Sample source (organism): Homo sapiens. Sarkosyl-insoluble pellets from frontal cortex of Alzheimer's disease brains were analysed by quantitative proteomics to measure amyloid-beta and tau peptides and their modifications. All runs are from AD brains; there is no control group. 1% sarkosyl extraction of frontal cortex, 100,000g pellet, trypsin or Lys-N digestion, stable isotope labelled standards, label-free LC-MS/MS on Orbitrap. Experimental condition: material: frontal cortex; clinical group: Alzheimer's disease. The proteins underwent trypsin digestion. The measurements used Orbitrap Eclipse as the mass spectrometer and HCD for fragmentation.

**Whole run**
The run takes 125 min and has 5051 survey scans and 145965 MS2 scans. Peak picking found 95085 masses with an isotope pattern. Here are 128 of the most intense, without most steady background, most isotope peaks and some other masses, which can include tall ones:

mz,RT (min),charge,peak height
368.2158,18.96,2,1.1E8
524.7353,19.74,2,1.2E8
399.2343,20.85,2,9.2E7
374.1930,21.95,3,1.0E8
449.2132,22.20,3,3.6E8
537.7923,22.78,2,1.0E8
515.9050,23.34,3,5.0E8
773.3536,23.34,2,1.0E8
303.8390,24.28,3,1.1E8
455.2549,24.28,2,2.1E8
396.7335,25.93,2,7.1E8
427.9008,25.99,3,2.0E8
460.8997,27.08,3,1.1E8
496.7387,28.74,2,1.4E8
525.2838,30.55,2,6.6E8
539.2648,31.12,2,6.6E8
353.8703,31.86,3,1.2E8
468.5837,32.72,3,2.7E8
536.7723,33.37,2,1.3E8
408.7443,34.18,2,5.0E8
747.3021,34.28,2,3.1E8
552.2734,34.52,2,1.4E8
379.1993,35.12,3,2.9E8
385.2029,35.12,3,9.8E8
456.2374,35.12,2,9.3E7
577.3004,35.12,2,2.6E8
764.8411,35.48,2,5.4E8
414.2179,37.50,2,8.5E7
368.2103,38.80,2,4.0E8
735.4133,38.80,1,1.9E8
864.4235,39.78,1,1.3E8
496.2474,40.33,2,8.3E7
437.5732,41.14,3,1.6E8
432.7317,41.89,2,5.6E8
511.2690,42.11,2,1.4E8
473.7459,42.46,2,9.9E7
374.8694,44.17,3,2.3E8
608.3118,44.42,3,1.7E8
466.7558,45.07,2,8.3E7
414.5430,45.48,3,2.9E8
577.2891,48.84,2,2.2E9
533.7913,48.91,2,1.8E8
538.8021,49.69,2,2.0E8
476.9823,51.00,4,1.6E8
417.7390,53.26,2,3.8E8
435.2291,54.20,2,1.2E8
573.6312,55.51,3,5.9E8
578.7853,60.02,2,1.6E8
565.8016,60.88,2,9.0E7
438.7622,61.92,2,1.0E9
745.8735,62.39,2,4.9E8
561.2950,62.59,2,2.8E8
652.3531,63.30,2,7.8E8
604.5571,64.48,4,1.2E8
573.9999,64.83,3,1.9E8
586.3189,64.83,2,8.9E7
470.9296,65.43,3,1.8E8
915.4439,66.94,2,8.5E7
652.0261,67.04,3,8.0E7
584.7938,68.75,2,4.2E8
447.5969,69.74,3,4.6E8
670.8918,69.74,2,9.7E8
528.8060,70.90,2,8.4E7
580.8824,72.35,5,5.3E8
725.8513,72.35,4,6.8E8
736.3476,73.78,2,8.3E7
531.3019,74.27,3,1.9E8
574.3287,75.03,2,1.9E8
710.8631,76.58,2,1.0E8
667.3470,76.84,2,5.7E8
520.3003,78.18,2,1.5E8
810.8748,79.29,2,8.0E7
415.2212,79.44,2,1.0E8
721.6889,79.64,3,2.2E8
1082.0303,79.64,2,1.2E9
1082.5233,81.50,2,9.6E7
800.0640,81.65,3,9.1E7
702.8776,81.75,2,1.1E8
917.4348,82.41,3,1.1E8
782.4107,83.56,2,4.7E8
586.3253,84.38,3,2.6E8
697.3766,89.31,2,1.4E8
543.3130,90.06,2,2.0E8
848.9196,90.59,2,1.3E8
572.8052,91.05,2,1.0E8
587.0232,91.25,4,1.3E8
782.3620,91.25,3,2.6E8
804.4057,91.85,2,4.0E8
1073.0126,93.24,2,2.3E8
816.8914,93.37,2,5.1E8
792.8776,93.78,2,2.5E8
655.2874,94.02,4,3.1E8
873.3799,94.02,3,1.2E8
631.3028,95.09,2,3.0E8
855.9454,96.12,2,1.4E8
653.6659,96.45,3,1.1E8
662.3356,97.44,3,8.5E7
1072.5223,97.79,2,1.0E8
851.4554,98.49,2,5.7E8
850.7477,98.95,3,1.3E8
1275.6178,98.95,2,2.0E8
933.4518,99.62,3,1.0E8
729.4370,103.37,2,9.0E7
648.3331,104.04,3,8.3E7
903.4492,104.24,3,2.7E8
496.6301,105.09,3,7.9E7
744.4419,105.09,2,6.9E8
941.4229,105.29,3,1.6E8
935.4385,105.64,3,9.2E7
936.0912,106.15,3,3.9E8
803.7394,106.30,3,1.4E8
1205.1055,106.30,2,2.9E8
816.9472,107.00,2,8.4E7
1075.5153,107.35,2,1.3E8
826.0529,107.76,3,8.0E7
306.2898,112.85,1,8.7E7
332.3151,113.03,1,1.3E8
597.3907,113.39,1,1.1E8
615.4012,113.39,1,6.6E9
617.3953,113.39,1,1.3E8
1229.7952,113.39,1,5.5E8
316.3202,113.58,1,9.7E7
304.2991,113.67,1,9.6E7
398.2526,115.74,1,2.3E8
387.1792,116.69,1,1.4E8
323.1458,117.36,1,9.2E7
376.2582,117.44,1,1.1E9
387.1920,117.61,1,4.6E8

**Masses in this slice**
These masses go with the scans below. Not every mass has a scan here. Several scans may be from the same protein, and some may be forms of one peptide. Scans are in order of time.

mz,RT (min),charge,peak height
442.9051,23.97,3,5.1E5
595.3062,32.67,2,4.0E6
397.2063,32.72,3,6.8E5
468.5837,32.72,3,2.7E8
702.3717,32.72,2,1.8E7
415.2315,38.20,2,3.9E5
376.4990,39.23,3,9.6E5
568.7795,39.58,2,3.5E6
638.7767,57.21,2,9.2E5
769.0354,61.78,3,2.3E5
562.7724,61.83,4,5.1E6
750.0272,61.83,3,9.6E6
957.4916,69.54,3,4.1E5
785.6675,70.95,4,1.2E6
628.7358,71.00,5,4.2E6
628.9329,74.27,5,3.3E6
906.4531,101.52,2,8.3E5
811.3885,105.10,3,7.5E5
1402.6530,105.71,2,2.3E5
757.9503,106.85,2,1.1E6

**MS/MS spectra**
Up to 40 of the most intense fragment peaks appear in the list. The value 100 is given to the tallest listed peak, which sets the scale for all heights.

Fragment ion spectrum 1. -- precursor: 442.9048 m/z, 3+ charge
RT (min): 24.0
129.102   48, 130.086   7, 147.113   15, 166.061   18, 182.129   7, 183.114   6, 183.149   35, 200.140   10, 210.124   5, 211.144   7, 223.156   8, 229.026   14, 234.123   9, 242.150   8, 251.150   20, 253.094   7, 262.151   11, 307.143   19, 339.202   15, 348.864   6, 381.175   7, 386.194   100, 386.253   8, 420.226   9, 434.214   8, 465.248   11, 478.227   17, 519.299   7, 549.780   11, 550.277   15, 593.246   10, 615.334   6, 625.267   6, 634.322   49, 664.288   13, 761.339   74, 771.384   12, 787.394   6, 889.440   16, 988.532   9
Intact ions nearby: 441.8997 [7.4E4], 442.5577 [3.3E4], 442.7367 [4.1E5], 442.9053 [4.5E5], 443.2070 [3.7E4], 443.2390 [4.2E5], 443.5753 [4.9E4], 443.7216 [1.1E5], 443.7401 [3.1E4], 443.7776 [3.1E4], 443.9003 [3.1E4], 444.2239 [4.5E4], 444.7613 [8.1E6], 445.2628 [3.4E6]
Identified fragments:
m/z 262.15: y2 +SR
m/z 478.23: y4 +SE
m/z 593.25: y5 +D
m/z 664.29: y6 +A
m/z 761.34: y7 +P
m/z 381.18: y7²⁺
m/z 889.44: y8 +K
m/z 615.33: y11²⁺ +IQV
m/z 211.14: b2 +PI
m/z 339.20: b3 +Q
m/z 549.78: y10-H2O²⁺
m/z 550.28: y10-NH3²⁺
m/z 183.15: a2
Sequence: PIQVKPADSESR (99%)

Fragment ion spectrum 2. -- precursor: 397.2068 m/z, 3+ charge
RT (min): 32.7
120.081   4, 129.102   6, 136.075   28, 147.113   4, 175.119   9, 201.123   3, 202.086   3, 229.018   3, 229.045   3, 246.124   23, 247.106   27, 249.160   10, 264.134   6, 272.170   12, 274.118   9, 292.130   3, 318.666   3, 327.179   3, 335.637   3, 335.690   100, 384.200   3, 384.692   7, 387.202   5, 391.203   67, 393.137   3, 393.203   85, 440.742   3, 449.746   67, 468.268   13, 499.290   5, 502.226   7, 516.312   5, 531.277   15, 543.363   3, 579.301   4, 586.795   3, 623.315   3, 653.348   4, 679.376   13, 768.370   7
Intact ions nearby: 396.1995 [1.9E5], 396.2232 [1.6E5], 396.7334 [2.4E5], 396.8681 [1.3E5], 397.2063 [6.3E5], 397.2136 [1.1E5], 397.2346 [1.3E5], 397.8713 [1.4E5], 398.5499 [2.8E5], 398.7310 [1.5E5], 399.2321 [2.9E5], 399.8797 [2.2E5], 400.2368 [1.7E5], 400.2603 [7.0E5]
Identified fragments:
m/z 175.12: y1 +R
m/z 272.17: y2 +P
m/z 335.69: y6²⁺
m/z 393.20: y7²⁺ +D
m/z 449.75: y8²⁺ +I
m/z 531.28: y9²⁺ +Y
m/z 292.13: b2 +QY
m/z 468.27: y4-NH3
m/z 653.35: y6-NH3
m/z 327.18: y6-NH3²⁺
m/z 768.37: y7-NH3
m/z 384.20: y7-H2O²⁺
m/z 384.69: y7-NH3²⁺
m/z 440.74: y8-H2O²⁺
m/z 274.12: b2-H2O
m/z 387.20: b3-H2O
m/z 502.23: b4-H2O
m/z 264.13: a2
m/z 391.20: parent-H2O³⁺
m/z 136.08: imm(Y)
Sequence: QYIDGQGRPR (99%)

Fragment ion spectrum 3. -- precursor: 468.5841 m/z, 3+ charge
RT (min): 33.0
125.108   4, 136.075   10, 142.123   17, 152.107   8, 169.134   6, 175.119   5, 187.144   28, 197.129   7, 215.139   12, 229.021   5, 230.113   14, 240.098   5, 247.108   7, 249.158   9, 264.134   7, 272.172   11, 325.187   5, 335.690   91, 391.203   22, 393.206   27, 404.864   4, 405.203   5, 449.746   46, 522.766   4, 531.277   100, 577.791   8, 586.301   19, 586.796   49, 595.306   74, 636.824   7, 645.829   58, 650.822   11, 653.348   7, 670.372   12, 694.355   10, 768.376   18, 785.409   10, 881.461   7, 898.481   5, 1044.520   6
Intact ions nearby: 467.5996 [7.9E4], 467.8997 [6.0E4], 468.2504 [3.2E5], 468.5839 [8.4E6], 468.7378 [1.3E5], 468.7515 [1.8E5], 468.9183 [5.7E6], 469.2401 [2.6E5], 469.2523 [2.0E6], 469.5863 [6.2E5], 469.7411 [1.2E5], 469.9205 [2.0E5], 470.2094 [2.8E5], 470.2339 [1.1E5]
Relative to scan 2, the neutral mass is about 214.13 Da heavier. The two peak together, so the shorter may have broken off the longer in the ion source. Shared peaks include scan 2's y1, y2, y6²⁺, y7²⁺, y8²⁺ and y9²⁺.
Identified fragments:
m/z 175.12: y1 +R
m/z 272.17: y2 +P
m/z 670.37: y6
m/z 335.69: y6²⁺
m/z 785.41: y7 +D
m/z 393.21: y7²⁺
m/z 898.48: y8 +I
m/z 449.75: y8²⁺
m/z 531.28: y9²⁺ +Y
m/z 595.31: y10²⁺ +Q
m/z 645.83: y11²⁺ +T
m/z 215.14: b2 +LT
m/z 653.35: y6-NH3
m/z 768.38: y7-NH3
m/z 881.46: y8-NH3
m/z 1044.52: y9-NH3
m/z 522.77: y9-NH3²⁺
m/z 586.30: y10-H2O²⁺
m/z 586.80: y10-NH3²⁺
m/z 636.82: y11-H2O²⁺
m/z 197.13: b2-H2O
m/z 325.19: b3-H2O
m/z 187.14: a2
m/z 230.11: TQ internal
m/z 136.08: imm(Y)
Sequence: LTQYIDGQGRPR (99%)

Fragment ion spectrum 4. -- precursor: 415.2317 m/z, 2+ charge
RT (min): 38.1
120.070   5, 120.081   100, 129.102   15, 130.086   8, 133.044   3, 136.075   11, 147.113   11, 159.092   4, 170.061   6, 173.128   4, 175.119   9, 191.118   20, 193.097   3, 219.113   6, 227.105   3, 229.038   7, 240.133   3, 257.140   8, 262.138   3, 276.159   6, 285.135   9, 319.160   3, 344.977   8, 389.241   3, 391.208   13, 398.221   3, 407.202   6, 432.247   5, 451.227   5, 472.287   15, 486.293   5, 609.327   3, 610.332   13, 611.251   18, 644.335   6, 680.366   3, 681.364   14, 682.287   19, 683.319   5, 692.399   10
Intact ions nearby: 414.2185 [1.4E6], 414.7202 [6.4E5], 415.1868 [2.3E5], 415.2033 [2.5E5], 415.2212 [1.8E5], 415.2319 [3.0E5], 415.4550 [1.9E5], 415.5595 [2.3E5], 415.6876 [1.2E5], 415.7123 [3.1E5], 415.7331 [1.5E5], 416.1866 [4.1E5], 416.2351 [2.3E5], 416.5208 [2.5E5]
Identified fragments:
m/z 147.11: y1 +K
m/z 276.16: y2 +E
m/z 389.24: y3 +L
m/z 692.40: y6 +FVG
m/z 285.14: b2 +HF
m/z 129.10: y1-H2O
m/z 130.09: y1-NH3
m/z 257.14: a2
m/z 120.08: imm(F)
Sequence: HFVGLEK (95%)

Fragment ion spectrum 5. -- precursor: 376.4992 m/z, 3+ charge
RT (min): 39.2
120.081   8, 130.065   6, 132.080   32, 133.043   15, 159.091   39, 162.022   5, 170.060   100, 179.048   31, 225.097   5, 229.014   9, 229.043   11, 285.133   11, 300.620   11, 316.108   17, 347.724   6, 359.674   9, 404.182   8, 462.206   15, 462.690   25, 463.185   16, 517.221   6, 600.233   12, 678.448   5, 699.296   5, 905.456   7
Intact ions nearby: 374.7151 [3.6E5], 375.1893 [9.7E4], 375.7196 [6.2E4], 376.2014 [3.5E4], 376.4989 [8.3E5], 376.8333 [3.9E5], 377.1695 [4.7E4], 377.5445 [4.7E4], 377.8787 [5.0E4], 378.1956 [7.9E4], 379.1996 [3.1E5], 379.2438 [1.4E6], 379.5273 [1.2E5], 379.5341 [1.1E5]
Identified fragments:
m/z 179.05: y1 +C(+57.02)
m/z 316.11: y2 +H
m/z 600.23: y4 +HF
m/z 300.62: y4²⁺
m/z 699.30: y5 +V
m/z 462.69: y7-NH3²⁺
m/z 120.08: imm(F)
m/z 133.04: imm(C(cam))
m/z 159.09: imm(W)
Sequence: WQNVHFHC(+57.02) (99%)

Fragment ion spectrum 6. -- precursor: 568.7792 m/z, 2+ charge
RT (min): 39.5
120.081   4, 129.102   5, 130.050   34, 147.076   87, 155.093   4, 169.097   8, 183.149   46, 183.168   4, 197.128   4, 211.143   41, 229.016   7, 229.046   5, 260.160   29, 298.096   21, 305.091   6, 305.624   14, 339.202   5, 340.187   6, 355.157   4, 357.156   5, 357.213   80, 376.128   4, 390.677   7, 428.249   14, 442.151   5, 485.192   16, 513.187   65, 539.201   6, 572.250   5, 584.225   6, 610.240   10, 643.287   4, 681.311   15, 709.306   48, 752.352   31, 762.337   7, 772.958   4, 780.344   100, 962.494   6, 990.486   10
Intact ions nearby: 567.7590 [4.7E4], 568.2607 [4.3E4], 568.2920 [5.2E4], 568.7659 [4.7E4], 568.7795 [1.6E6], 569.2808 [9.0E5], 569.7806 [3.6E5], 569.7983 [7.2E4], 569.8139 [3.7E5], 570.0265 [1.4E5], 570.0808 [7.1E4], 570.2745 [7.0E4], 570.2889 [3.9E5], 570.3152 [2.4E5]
Identified fragments:
m/z 147.08: y1 +Q
m/z 260.16: y2 +L
m/z 357.21: y3 +P
m/z 428.25: y4 +A
m/z 298.10: b2 +HC(+57.02)
m/z 442.15: b4 +SG
m/z 513.19: b5 +A
m/z 610.24: b6 +P
m/z 305.62: b6²⁺
m/z 709.31: b7 +V
m/z 355.16: b7²⁺
m/z 780.34: b8 +A
m/z 390.68: b8²⁺
m/z 990.49: b10 +PL
m/z 130.05: y1-NH3
m/z 339.20: y3-H2O
m/z 340.19: y3-NH3
m/z 762.34: b8-H2O
m/z 485.19: a5
m/z 681.31: a7
m/z 752.35: a8
m/z 169.10: AP internal
m/z 183.15: PL-CO internal
m/z 197.13: PV internal
m/z 211.14: PL internal
m/z 305.09: C(+57.02)SG internal
m/z 376.13: C(+57.02)SGA internal
Sequence: HC(+57.02)SGAPVAPLQ (99%)

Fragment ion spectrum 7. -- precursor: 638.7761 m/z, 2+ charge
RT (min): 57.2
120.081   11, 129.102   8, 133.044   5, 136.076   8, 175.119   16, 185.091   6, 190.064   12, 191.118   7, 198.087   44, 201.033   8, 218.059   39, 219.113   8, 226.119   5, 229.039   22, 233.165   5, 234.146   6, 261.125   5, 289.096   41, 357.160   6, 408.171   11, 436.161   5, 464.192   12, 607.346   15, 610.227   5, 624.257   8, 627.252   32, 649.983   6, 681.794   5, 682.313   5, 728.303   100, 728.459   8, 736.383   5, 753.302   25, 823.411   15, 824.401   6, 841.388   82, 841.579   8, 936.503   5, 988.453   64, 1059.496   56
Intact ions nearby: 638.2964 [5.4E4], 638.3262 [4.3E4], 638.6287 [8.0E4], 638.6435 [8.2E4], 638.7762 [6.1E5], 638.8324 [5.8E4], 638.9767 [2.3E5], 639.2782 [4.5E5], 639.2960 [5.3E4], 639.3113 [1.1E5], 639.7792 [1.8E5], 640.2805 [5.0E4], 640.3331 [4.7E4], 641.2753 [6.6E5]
Identified fragments:
m/z 175.12: y1 +R
m/z 464.19: y3 +C(+57.02)E
m/z 627.25: y4 +Y
m/z 728.30: y5 +T
m/z 841.39: y6 +L
m/z 988.45: y7 +F
m/z 1059.50: y8 +A
m/z 218.06: b2 +GC(+57.02)
m/z 289.10: b3 +A
m/z 436.16: b4 +F
m/z 610.23: y4-NH3
m/z 190.06: a2
m/z 408.17: a4
m/z 191.12: AF-CO internal
m/z 219.11: AF internal
m/z 120.08: imm(F)
m/z 133.04: imm(C(cam))
m/z 136.08: imm(Y)
Sequence: GC(+57.02)AFLTYC(+57.02)ER (99%)

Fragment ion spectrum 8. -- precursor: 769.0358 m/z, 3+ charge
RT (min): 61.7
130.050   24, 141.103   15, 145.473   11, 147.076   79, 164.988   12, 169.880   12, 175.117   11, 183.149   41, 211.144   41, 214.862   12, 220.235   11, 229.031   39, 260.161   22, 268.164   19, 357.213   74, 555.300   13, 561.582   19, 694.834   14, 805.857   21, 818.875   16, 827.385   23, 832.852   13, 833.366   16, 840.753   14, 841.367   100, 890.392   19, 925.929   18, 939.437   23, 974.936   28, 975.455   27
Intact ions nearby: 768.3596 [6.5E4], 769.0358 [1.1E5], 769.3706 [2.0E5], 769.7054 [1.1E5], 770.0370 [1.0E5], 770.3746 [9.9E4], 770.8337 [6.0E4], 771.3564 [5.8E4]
Identified fragments:
m/z 147.08: y1 +Q
m/z 260.16: y2 +L
m/z 357.21: y3 +P
m/z 805.86: b13²⁺
m/z 841.37: b14²⁺ +A
m/z 939.44: b16²⁺ +PV
m/z 130.05: y1-NH3
m/z 832.85: b14-NH3²⁺
m/z 183.15: PL-CO internal
m/z 211.14: PL internal
m/z 268.16: APV internal
Sequence: DGK(+57.02)WQNVHFHC(+57.02)SGAPVAPLQ (10%) / DGKWQNVH(+57.02)FHC(+57.02)SGAPVAPLQ (10%) / DGKWQNVHFH(+57.02)C(+57.02)SGAPVAPLQ (10%) / (+57.02)-DGKWQNVHFHC(+57.02)SGAPVAPLQ (5%)
The site of the modification is ambiguous.

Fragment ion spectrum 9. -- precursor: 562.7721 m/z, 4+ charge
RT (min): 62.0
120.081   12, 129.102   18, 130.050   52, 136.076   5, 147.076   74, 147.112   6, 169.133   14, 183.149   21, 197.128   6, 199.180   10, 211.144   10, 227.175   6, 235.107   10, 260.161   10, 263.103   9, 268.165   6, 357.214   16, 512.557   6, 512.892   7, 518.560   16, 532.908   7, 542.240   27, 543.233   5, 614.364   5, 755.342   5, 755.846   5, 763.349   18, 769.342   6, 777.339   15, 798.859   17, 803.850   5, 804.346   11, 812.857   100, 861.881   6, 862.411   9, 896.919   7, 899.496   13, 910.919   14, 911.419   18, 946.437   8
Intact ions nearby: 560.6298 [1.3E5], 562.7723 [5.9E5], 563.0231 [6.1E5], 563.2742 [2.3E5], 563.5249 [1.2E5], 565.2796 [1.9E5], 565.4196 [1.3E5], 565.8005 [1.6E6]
Compared with scan 6, the neutral mass is about 1111.52 Da heavier. Shared peaks include scan 6's y1, y2 and y3. Shifted by that mass, divided by the ion's charge: that scan's b7²⁺ to 910.92 (b16²⁺ here), b8²⁺ to 946.44 (b17²⁺ here).
Identified fragments:
m/z 147.08: y1 +Q
m/z 260.16: y2 +L
m/z 357.21: y3 +P
m/z 777.34: b13²⁺
m/z 518.56: b13³⁺
m/z 812.86: b14²⁺ +A
m/z 542.24: b14³⁺
m/z 910.92: b16²⁺ +PV
m/z 946.44: b17²⁺ +A
m/z 130.05: y1-NH3
m/z 803.85: b14-H2O²⁺
m/z 804.35: b14-NH3²⁺
m/z 169.13: PV-CO internal
m/z 183.15: PL-CO internal
m/z 197.13: PV internal
m/z 211.14: PL internal
m/z 268.17: APV internal
m/z 120.08: imm(F)
m/z 911.42: b16²⁺ M+1
Sequence: DGKWQNVHFHC(+57.02)SGAPVAPLQ (90%)

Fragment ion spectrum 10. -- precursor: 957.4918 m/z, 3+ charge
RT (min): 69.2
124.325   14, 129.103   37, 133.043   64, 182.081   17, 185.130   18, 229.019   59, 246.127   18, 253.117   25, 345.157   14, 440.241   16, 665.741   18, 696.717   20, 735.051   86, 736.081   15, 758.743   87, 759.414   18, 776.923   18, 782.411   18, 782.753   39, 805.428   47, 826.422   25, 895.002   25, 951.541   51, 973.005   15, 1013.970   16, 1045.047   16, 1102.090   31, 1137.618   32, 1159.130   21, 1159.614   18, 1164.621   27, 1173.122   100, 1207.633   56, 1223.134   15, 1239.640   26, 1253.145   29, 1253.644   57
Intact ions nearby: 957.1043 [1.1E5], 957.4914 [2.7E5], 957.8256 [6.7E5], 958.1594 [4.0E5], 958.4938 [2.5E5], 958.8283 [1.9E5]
Identified fragments:
m/z 182.08: y1 +Y
m/z 253.12: y2 +A
m/z 440.24: b8²⁺
m/z 776.92: b14²⁺
m/z 895.00: b16²⁺ +HV
m/z 951.54: b17²⁺ +I
m/z 1102.09: b20²⁺ +GED
m/z 1137.62: b21²⁺ +A
m/z 1173.12: b22²⁺ +A
m/z 1253.15: b23²⁺ +C(+57.02)
m/z 1164.62: b22-NH3²⁺
m/z 133.04: imm(C(cam))
m/z 1253.64: b23²⁺ M+1
Sequence: NSKPIHTTILNPHVHVIGEDAAC(+57.02)IAY (90%)

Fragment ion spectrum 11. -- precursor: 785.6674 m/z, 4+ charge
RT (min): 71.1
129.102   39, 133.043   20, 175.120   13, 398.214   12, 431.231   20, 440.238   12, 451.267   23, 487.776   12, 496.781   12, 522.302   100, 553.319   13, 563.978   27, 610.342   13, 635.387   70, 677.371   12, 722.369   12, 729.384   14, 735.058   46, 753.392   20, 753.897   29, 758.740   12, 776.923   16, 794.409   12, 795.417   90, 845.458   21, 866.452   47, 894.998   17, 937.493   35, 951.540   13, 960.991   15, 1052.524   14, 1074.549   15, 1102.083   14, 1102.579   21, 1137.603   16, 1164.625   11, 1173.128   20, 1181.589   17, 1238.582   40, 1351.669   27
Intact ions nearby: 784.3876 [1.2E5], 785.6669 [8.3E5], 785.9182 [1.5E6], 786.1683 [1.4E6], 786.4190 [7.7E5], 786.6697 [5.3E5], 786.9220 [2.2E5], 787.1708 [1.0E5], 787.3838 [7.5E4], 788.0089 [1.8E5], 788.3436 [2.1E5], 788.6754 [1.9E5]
Relative to scan 10, the neutral mass is about 269.19 Da heavier. Recurring here: scan 10's b8²⁺, b14²⁺, b16²⁺, b17²⁺, b20²⁺, b21²⁺ and b22²⁺. Shifted by that mass: scan 10's y1 to 451.27 (y3 here), y2 to 522.30 (y4 here).
Identified fragments:
m/z 175.12: y1 +R
m/z 451.27: y3 +YI
m/z 522.30: y4 +A
m/z 635.39: y5 +I
m/z 795.42: y6 +C(+57.02)
m/z 398.21: y6²⁺
m/z 866.45: y7 +A
m/z 937.49: y8 +A
m/z 1052.52: y9 +D
m/z 1238.58: y11 +GE
m/z 1351.67: y12 +I
m/z 794.41: y14²⁺ +HV
m/z 960.99: y17²⁺ +PHV
m/z 1074.55: y19²⁺ +LN
m/z 677.37: b6
m/z 440.24: b8²⁺ +TT
m/z 496.78: b9²⁺ +I
m/z 553.32: b10²⁺ +L
m/z 610.34: b11²⁺ +N
m/z 776.92: b14²⁺ +PHV
m/z 845.46: b15²⁺ +H
m/z 563.98: b15³⁺
m/z 895.00: b16²⁺ +V
m/z 951.54: b17²⁺ +I
m/z 1102.08: b20²⁺ +GED
m/z 735.06: b20³⁺
m/z 1137.60: b21²⁺ +A
m/z 758.74: b21³⁺
m/z 1173.13: b22²⁺ +A
m/z 431.23: b8-H2O²⁺
m/z 487.78: b9-H2O²⁺
m/z 1164.63: b22-NH3²⁺
m/z 133.04: imm(C(cam))
m/z 1102.58: b20²⁺ M+1
Sequence: NSKPIHTTILNPHVHVIGEDAAC(+57.02)IAYIR (99%)

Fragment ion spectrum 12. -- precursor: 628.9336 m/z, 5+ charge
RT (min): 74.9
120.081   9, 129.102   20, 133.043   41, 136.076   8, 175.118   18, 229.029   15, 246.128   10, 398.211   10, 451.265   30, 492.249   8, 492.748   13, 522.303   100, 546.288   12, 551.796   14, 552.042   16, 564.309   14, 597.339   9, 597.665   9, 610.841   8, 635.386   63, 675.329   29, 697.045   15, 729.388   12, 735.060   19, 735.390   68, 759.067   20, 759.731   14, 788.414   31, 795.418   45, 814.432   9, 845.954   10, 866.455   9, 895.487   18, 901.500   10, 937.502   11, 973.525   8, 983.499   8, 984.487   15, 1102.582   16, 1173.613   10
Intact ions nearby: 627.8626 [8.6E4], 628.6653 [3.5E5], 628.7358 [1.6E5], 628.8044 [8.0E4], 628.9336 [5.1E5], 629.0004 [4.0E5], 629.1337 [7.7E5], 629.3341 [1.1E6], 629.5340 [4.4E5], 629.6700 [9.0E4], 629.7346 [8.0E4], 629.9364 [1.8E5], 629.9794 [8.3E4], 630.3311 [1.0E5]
Against scan 11, the neutral mass is about 0.99 Da heavier. Recurring here: that scan's y1, y3, y4, y5, y6, y6²⁺, y7 and y8. Moved by the same mass, divided by the ion's charge: that scan's b11²⁺ to 610.84, b15²⁺ to 845.95, b15³⁺ to 564.31, b16²⁺ to 895.49, b20²⁺ to 1102.58.
Identified fragments:
m/z 175.12: y1 +R
m/z 451.27: y3 +YI
m/z 522.30: y4 +A
m/z 635.39: y5 +I
m/z 795.42: y6 +C(+57.02)
m/z 398.21: y6²⁺
m/z 866.46: y7 +A
m/z 937.50: y8 +A
m/z 610.84: b11²⁺
m/z 845.95: b15²⁺
m/z 564.31: b15³⁺
m/z 895.49: b16²⁺ +V
m/z 597.34: b16³⁺
m/z 697.05: b19³⁺ +IGE
m/z 1102.58: b20²⁺ +D
m/z 735.39: b20³⁺
m/z 759.07: b21³⁺ +A
m/z 1173.61: b22²⁺ +A
m/z 133.04: imm(C(cam))
m/z 136.08: imm(Y)
Sequence: N(+0.98)SKPIHTTILNPHVHVIGEDAAC(+57.02)IAYIR (60%) / NSKPIHTTILN(+0.98)PHVHVIGEDAAC(+57.02)IAYIR (25%)
The site of the modification is ambiguous.

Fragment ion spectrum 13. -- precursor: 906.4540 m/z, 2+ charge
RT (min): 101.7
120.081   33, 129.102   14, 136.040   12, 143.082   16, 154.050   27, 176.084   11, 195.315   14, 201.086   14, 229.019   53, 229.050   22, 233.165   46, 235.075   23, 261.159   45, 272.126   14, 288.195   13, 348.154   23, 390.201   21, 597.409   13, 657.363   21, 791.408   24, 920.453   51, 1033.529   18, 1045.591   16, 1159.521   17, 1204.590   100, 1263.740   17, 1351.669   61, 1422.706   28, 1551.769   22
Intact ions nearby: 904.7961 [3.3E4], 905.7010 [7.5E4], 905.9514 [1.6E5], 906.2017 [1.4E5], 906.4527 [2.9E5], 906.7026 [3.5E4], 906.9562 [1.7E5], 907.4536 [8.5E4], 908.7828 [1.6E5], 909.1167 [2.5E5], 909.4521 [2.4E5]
Identified fragments:
m/z 791.41: y6
m/z 920.45: y7 +E
m/z 1033.53: y8 +I
m/z 1204.59: y10 +GN
m/z 1351.67: y11 +F
m/z 1422.71: y12 +A
m/z 261.16: b2 +LF
m/z 390.20: b3 +E
m/z 233.17: a2
m/z 201.09: EA internal
m/z 348.15: FEA internal
m/z 120.08: imm(F)
Sequence: LFEAFGNIEEC(+57.02)TILR (99%)

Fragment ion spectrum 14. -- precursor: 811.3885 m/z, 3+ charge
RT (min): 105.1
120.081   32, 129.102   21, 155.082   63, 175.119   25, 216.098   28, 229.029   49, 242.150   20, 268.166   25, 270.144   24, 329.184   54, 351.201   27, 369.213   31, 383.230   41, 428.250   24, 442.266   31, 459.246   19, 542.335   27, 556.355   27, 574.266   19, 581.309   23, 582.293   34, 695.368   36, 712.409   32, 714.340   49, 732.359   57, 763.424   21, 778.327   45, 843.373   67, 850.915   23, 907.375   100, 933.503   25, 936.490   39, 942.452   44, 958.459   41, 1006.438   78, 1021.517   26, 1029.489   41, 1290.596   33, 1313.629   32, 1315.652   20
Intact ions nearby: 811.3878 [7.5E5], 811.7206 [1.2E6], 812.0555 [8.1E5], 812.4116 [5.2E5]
Identified fragments:
m/z 175.12: y1 +R
m/z 459.25: y3 +FH
m/z 574.27: y4 +D
m/z 778.33: y6 +GM(+15.99)
m/z 907.38: y7 +E
m/z 1006.44: y8 +V
m/z 1290.60: y11 +GNL
m/z 850.92: y15²⁺
m/z 155.08: b2 +PG
m/z 268.17: b3 +L
m/z 369.21: b4 +T
m/z 732.36: b7 +SFE
m/z 958.46: b9 +PE
m/z 1029.49: b10 +A
m/z 1313.63: b13 +LGN
m/z 843.37: y7-CH4SO
m/z 351.20: b4-H2O
m/z 714.34: b7-H2O
m/z 242.15: ALG internal
m/z 120.08: imm(F)
Sequence: PGLTSFEPEALGNLVEGM(+15.99)DFHR (99%)

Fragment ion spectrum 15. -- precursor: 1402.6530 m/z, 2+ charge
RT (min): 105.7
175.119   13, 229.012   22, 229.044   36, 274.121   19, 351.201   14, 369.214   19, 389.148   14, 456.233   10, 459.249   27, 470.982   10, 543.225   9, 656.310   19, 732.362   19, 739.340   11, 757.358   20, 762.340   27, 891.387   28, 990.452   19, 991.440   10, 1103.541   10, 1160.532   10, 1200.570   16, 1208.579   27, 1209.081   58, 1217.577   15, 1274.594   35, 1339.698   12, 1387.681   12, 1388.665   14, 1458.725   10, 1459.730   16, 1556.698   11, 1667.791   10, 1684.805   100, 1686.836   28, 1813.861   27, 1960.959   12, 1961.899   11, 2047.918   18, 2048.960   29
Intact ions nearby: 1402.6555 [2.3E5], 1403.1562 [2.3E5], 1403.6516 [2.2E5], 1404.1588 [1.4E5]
Identified fragments:
m/z 175.12: y1 +R
m/z 459.25: y3 +FH
m/z 762.34: y6 +GMD
m/z 891.39: y7 +E
m/z 990.45: y8 +V
m/z 1103.54: y9 +L
m/z 1217.58: y10 +N
m/z 1274.59: y11 +G
m/z 1387.68: y12 +L
m/z 1458.73: y13 +A
m/z 1684.81: y15 +PE
m/z 1813.86: y16 +E
m/z 1960.96: y17 +F
m/z 2047.92: y18 +S
m/z 1208.58: y22²⁺
m/z 274.12: b2 +IC(+57.02)
m/z 389.15: b3 +D
m/z 543.23: b5 +PG
m/z 656.31: b6 +L
m/z 757.36: b7 +T
m/z 991.44: b9 +SF
m/z 1200.57: y10-NH3
m/z 1667.79: y15-NH3
m/z 739.34: b7-H2O
m/z 369.21: PGLT internal
m/z 1209.08: y22²⁺ M+1
m/z 1459.73: y13 M+1
Sequence: IC(+57.02)DPGLTSFEPEALGNLVEGMDFHR (99%)

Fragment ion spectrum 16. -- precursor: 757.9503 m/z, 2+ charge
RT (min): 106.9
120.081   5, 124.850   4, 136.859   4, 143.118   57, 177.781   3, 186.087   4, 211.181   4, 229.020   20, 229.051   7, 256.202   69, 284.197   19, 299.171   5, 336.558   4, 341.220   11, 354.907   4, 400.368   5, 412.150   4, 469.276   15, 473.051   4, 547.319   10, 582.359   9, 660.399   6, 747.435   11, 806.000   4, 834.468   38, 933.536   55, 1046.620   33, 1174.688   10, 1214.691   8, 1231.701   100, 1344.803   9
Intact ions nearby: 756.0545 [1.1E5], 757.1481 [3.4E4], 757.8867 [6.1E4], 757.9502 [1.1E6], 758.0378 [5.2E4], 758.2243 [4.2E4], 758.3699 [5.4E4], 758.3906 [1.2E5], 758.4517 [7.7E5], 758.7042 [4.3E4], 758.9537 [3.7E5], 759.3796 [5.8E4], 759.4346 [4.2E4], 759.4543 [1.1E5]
Identified fragments:
m/z 660.40: y6
m/z 747.44: y7 +S
m/z 1174.69: y11
m/z 1344.80: y13 +GI
m/z 341.22: b4
m/z 547.32: b11-H2O²⁺
m/z 143.12: a2
m/z 299.17: QAV internal
Sequence: IGGINSLLSKQAVSK (55%) / IGIGNSLLSKQAVSK (35%)
Two adjacent residues could be the other way round.

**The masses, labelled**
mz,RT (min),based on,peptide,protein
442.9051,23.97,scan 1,PIQVKPADSESR,CELF4 (or a close relative)
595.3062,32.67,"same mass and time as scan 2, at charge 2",QYIDGQGRPR,CAMK2B (or a close relative)
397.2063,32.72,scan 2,QYIDGQGRPR,CAMK2B (or a close relative)
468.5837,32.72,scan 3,LTQYIDGQGRPR,CAMK2B (or a close relative)
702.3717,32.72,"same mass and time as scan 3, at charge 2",LTQYIDGQGRPR,CAMK2B (or a close relative)
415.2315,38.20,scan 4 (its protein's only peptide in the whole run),HFVGLEK,CEP162 (rests on one peptide)
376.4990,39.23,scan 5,WQNVHFHC(+57.02),CAMK2B
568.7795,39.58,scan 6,HC(+57.02)SGAPVAPLQ,CAMK2B
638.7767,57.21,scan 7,GC(+57.02)AFLTYC(+57.02)ER,CELF4
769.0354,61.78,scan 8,DGK(+57.02)WQNVHFHC(+57.02)SGAPVAPLQ (only a guess),"CAMK2B, if the peptide is right"
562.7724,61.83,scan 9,DGKWQNVHFHC(+57.02)SGAPVAPLQ,CAMK2B
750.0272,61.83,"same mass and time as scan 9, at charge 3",DGKWQNVHFHC(+57.02)SGAPVAPLQ,CAMK2B
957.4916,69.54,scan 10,NSKPIHTTILNPHVHVIGEDAAC(+57.02)IAY,CAMK2B (or a close relative)
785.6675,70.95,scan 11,NSKPIHTTILNPHVHVIGEDAAC(+57.02)IAYIR,CAMK2B (or a close relative)
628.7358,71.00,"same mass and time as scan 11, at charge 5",NSKPIHTTILNPHVHVIGEDAAC(+57.02)IAYIR,CAMK2B (or a close relative)
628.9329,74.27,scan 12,N(+0.98)SKPIHTTILNPHVHVIGEDAAC(+57.02)IAYIR (site uncertain),CAMK2B (or a close relative)
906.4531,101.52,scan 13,LFEAFGNIEEC(+57.02)TILR,CELF4
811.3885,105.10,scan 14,PGLTSFEPEALGNLVEGM(+15.99)DFHR,CAMK2B
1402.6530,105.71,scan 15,IC(+57.02)DPGLTSFEPEALGNLVEGMDFHR,CAMK2B
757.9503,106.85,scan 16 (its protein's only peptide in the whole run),IGGINSLLSKQAVSK (uncertain),"CFAP70, if the peptide is right (rests on one peptide)"

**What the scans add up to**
- Scans 1, 7 and 13: 3 peptides of CUGBP Elav-like family member 4 (CELF4, Q9BZC1). These scans cover residues 96-105, 127-138 and 171-185 of its 486 residues. 1 of the peptides could also come from a close relative.
- Scans 2, 3, 5, 6, 9, 10, 11, 12, 14 and 15: 9 peptides of Calcium/calmodulin-dependent protein kinase type II subunit beta (CAMK2B, Q13554). These scans cover residues 560-584, 594-633 and 647-666 of its 666 residues. 4 of the peptides could also come from a close relative. Scan 8 may belong here too.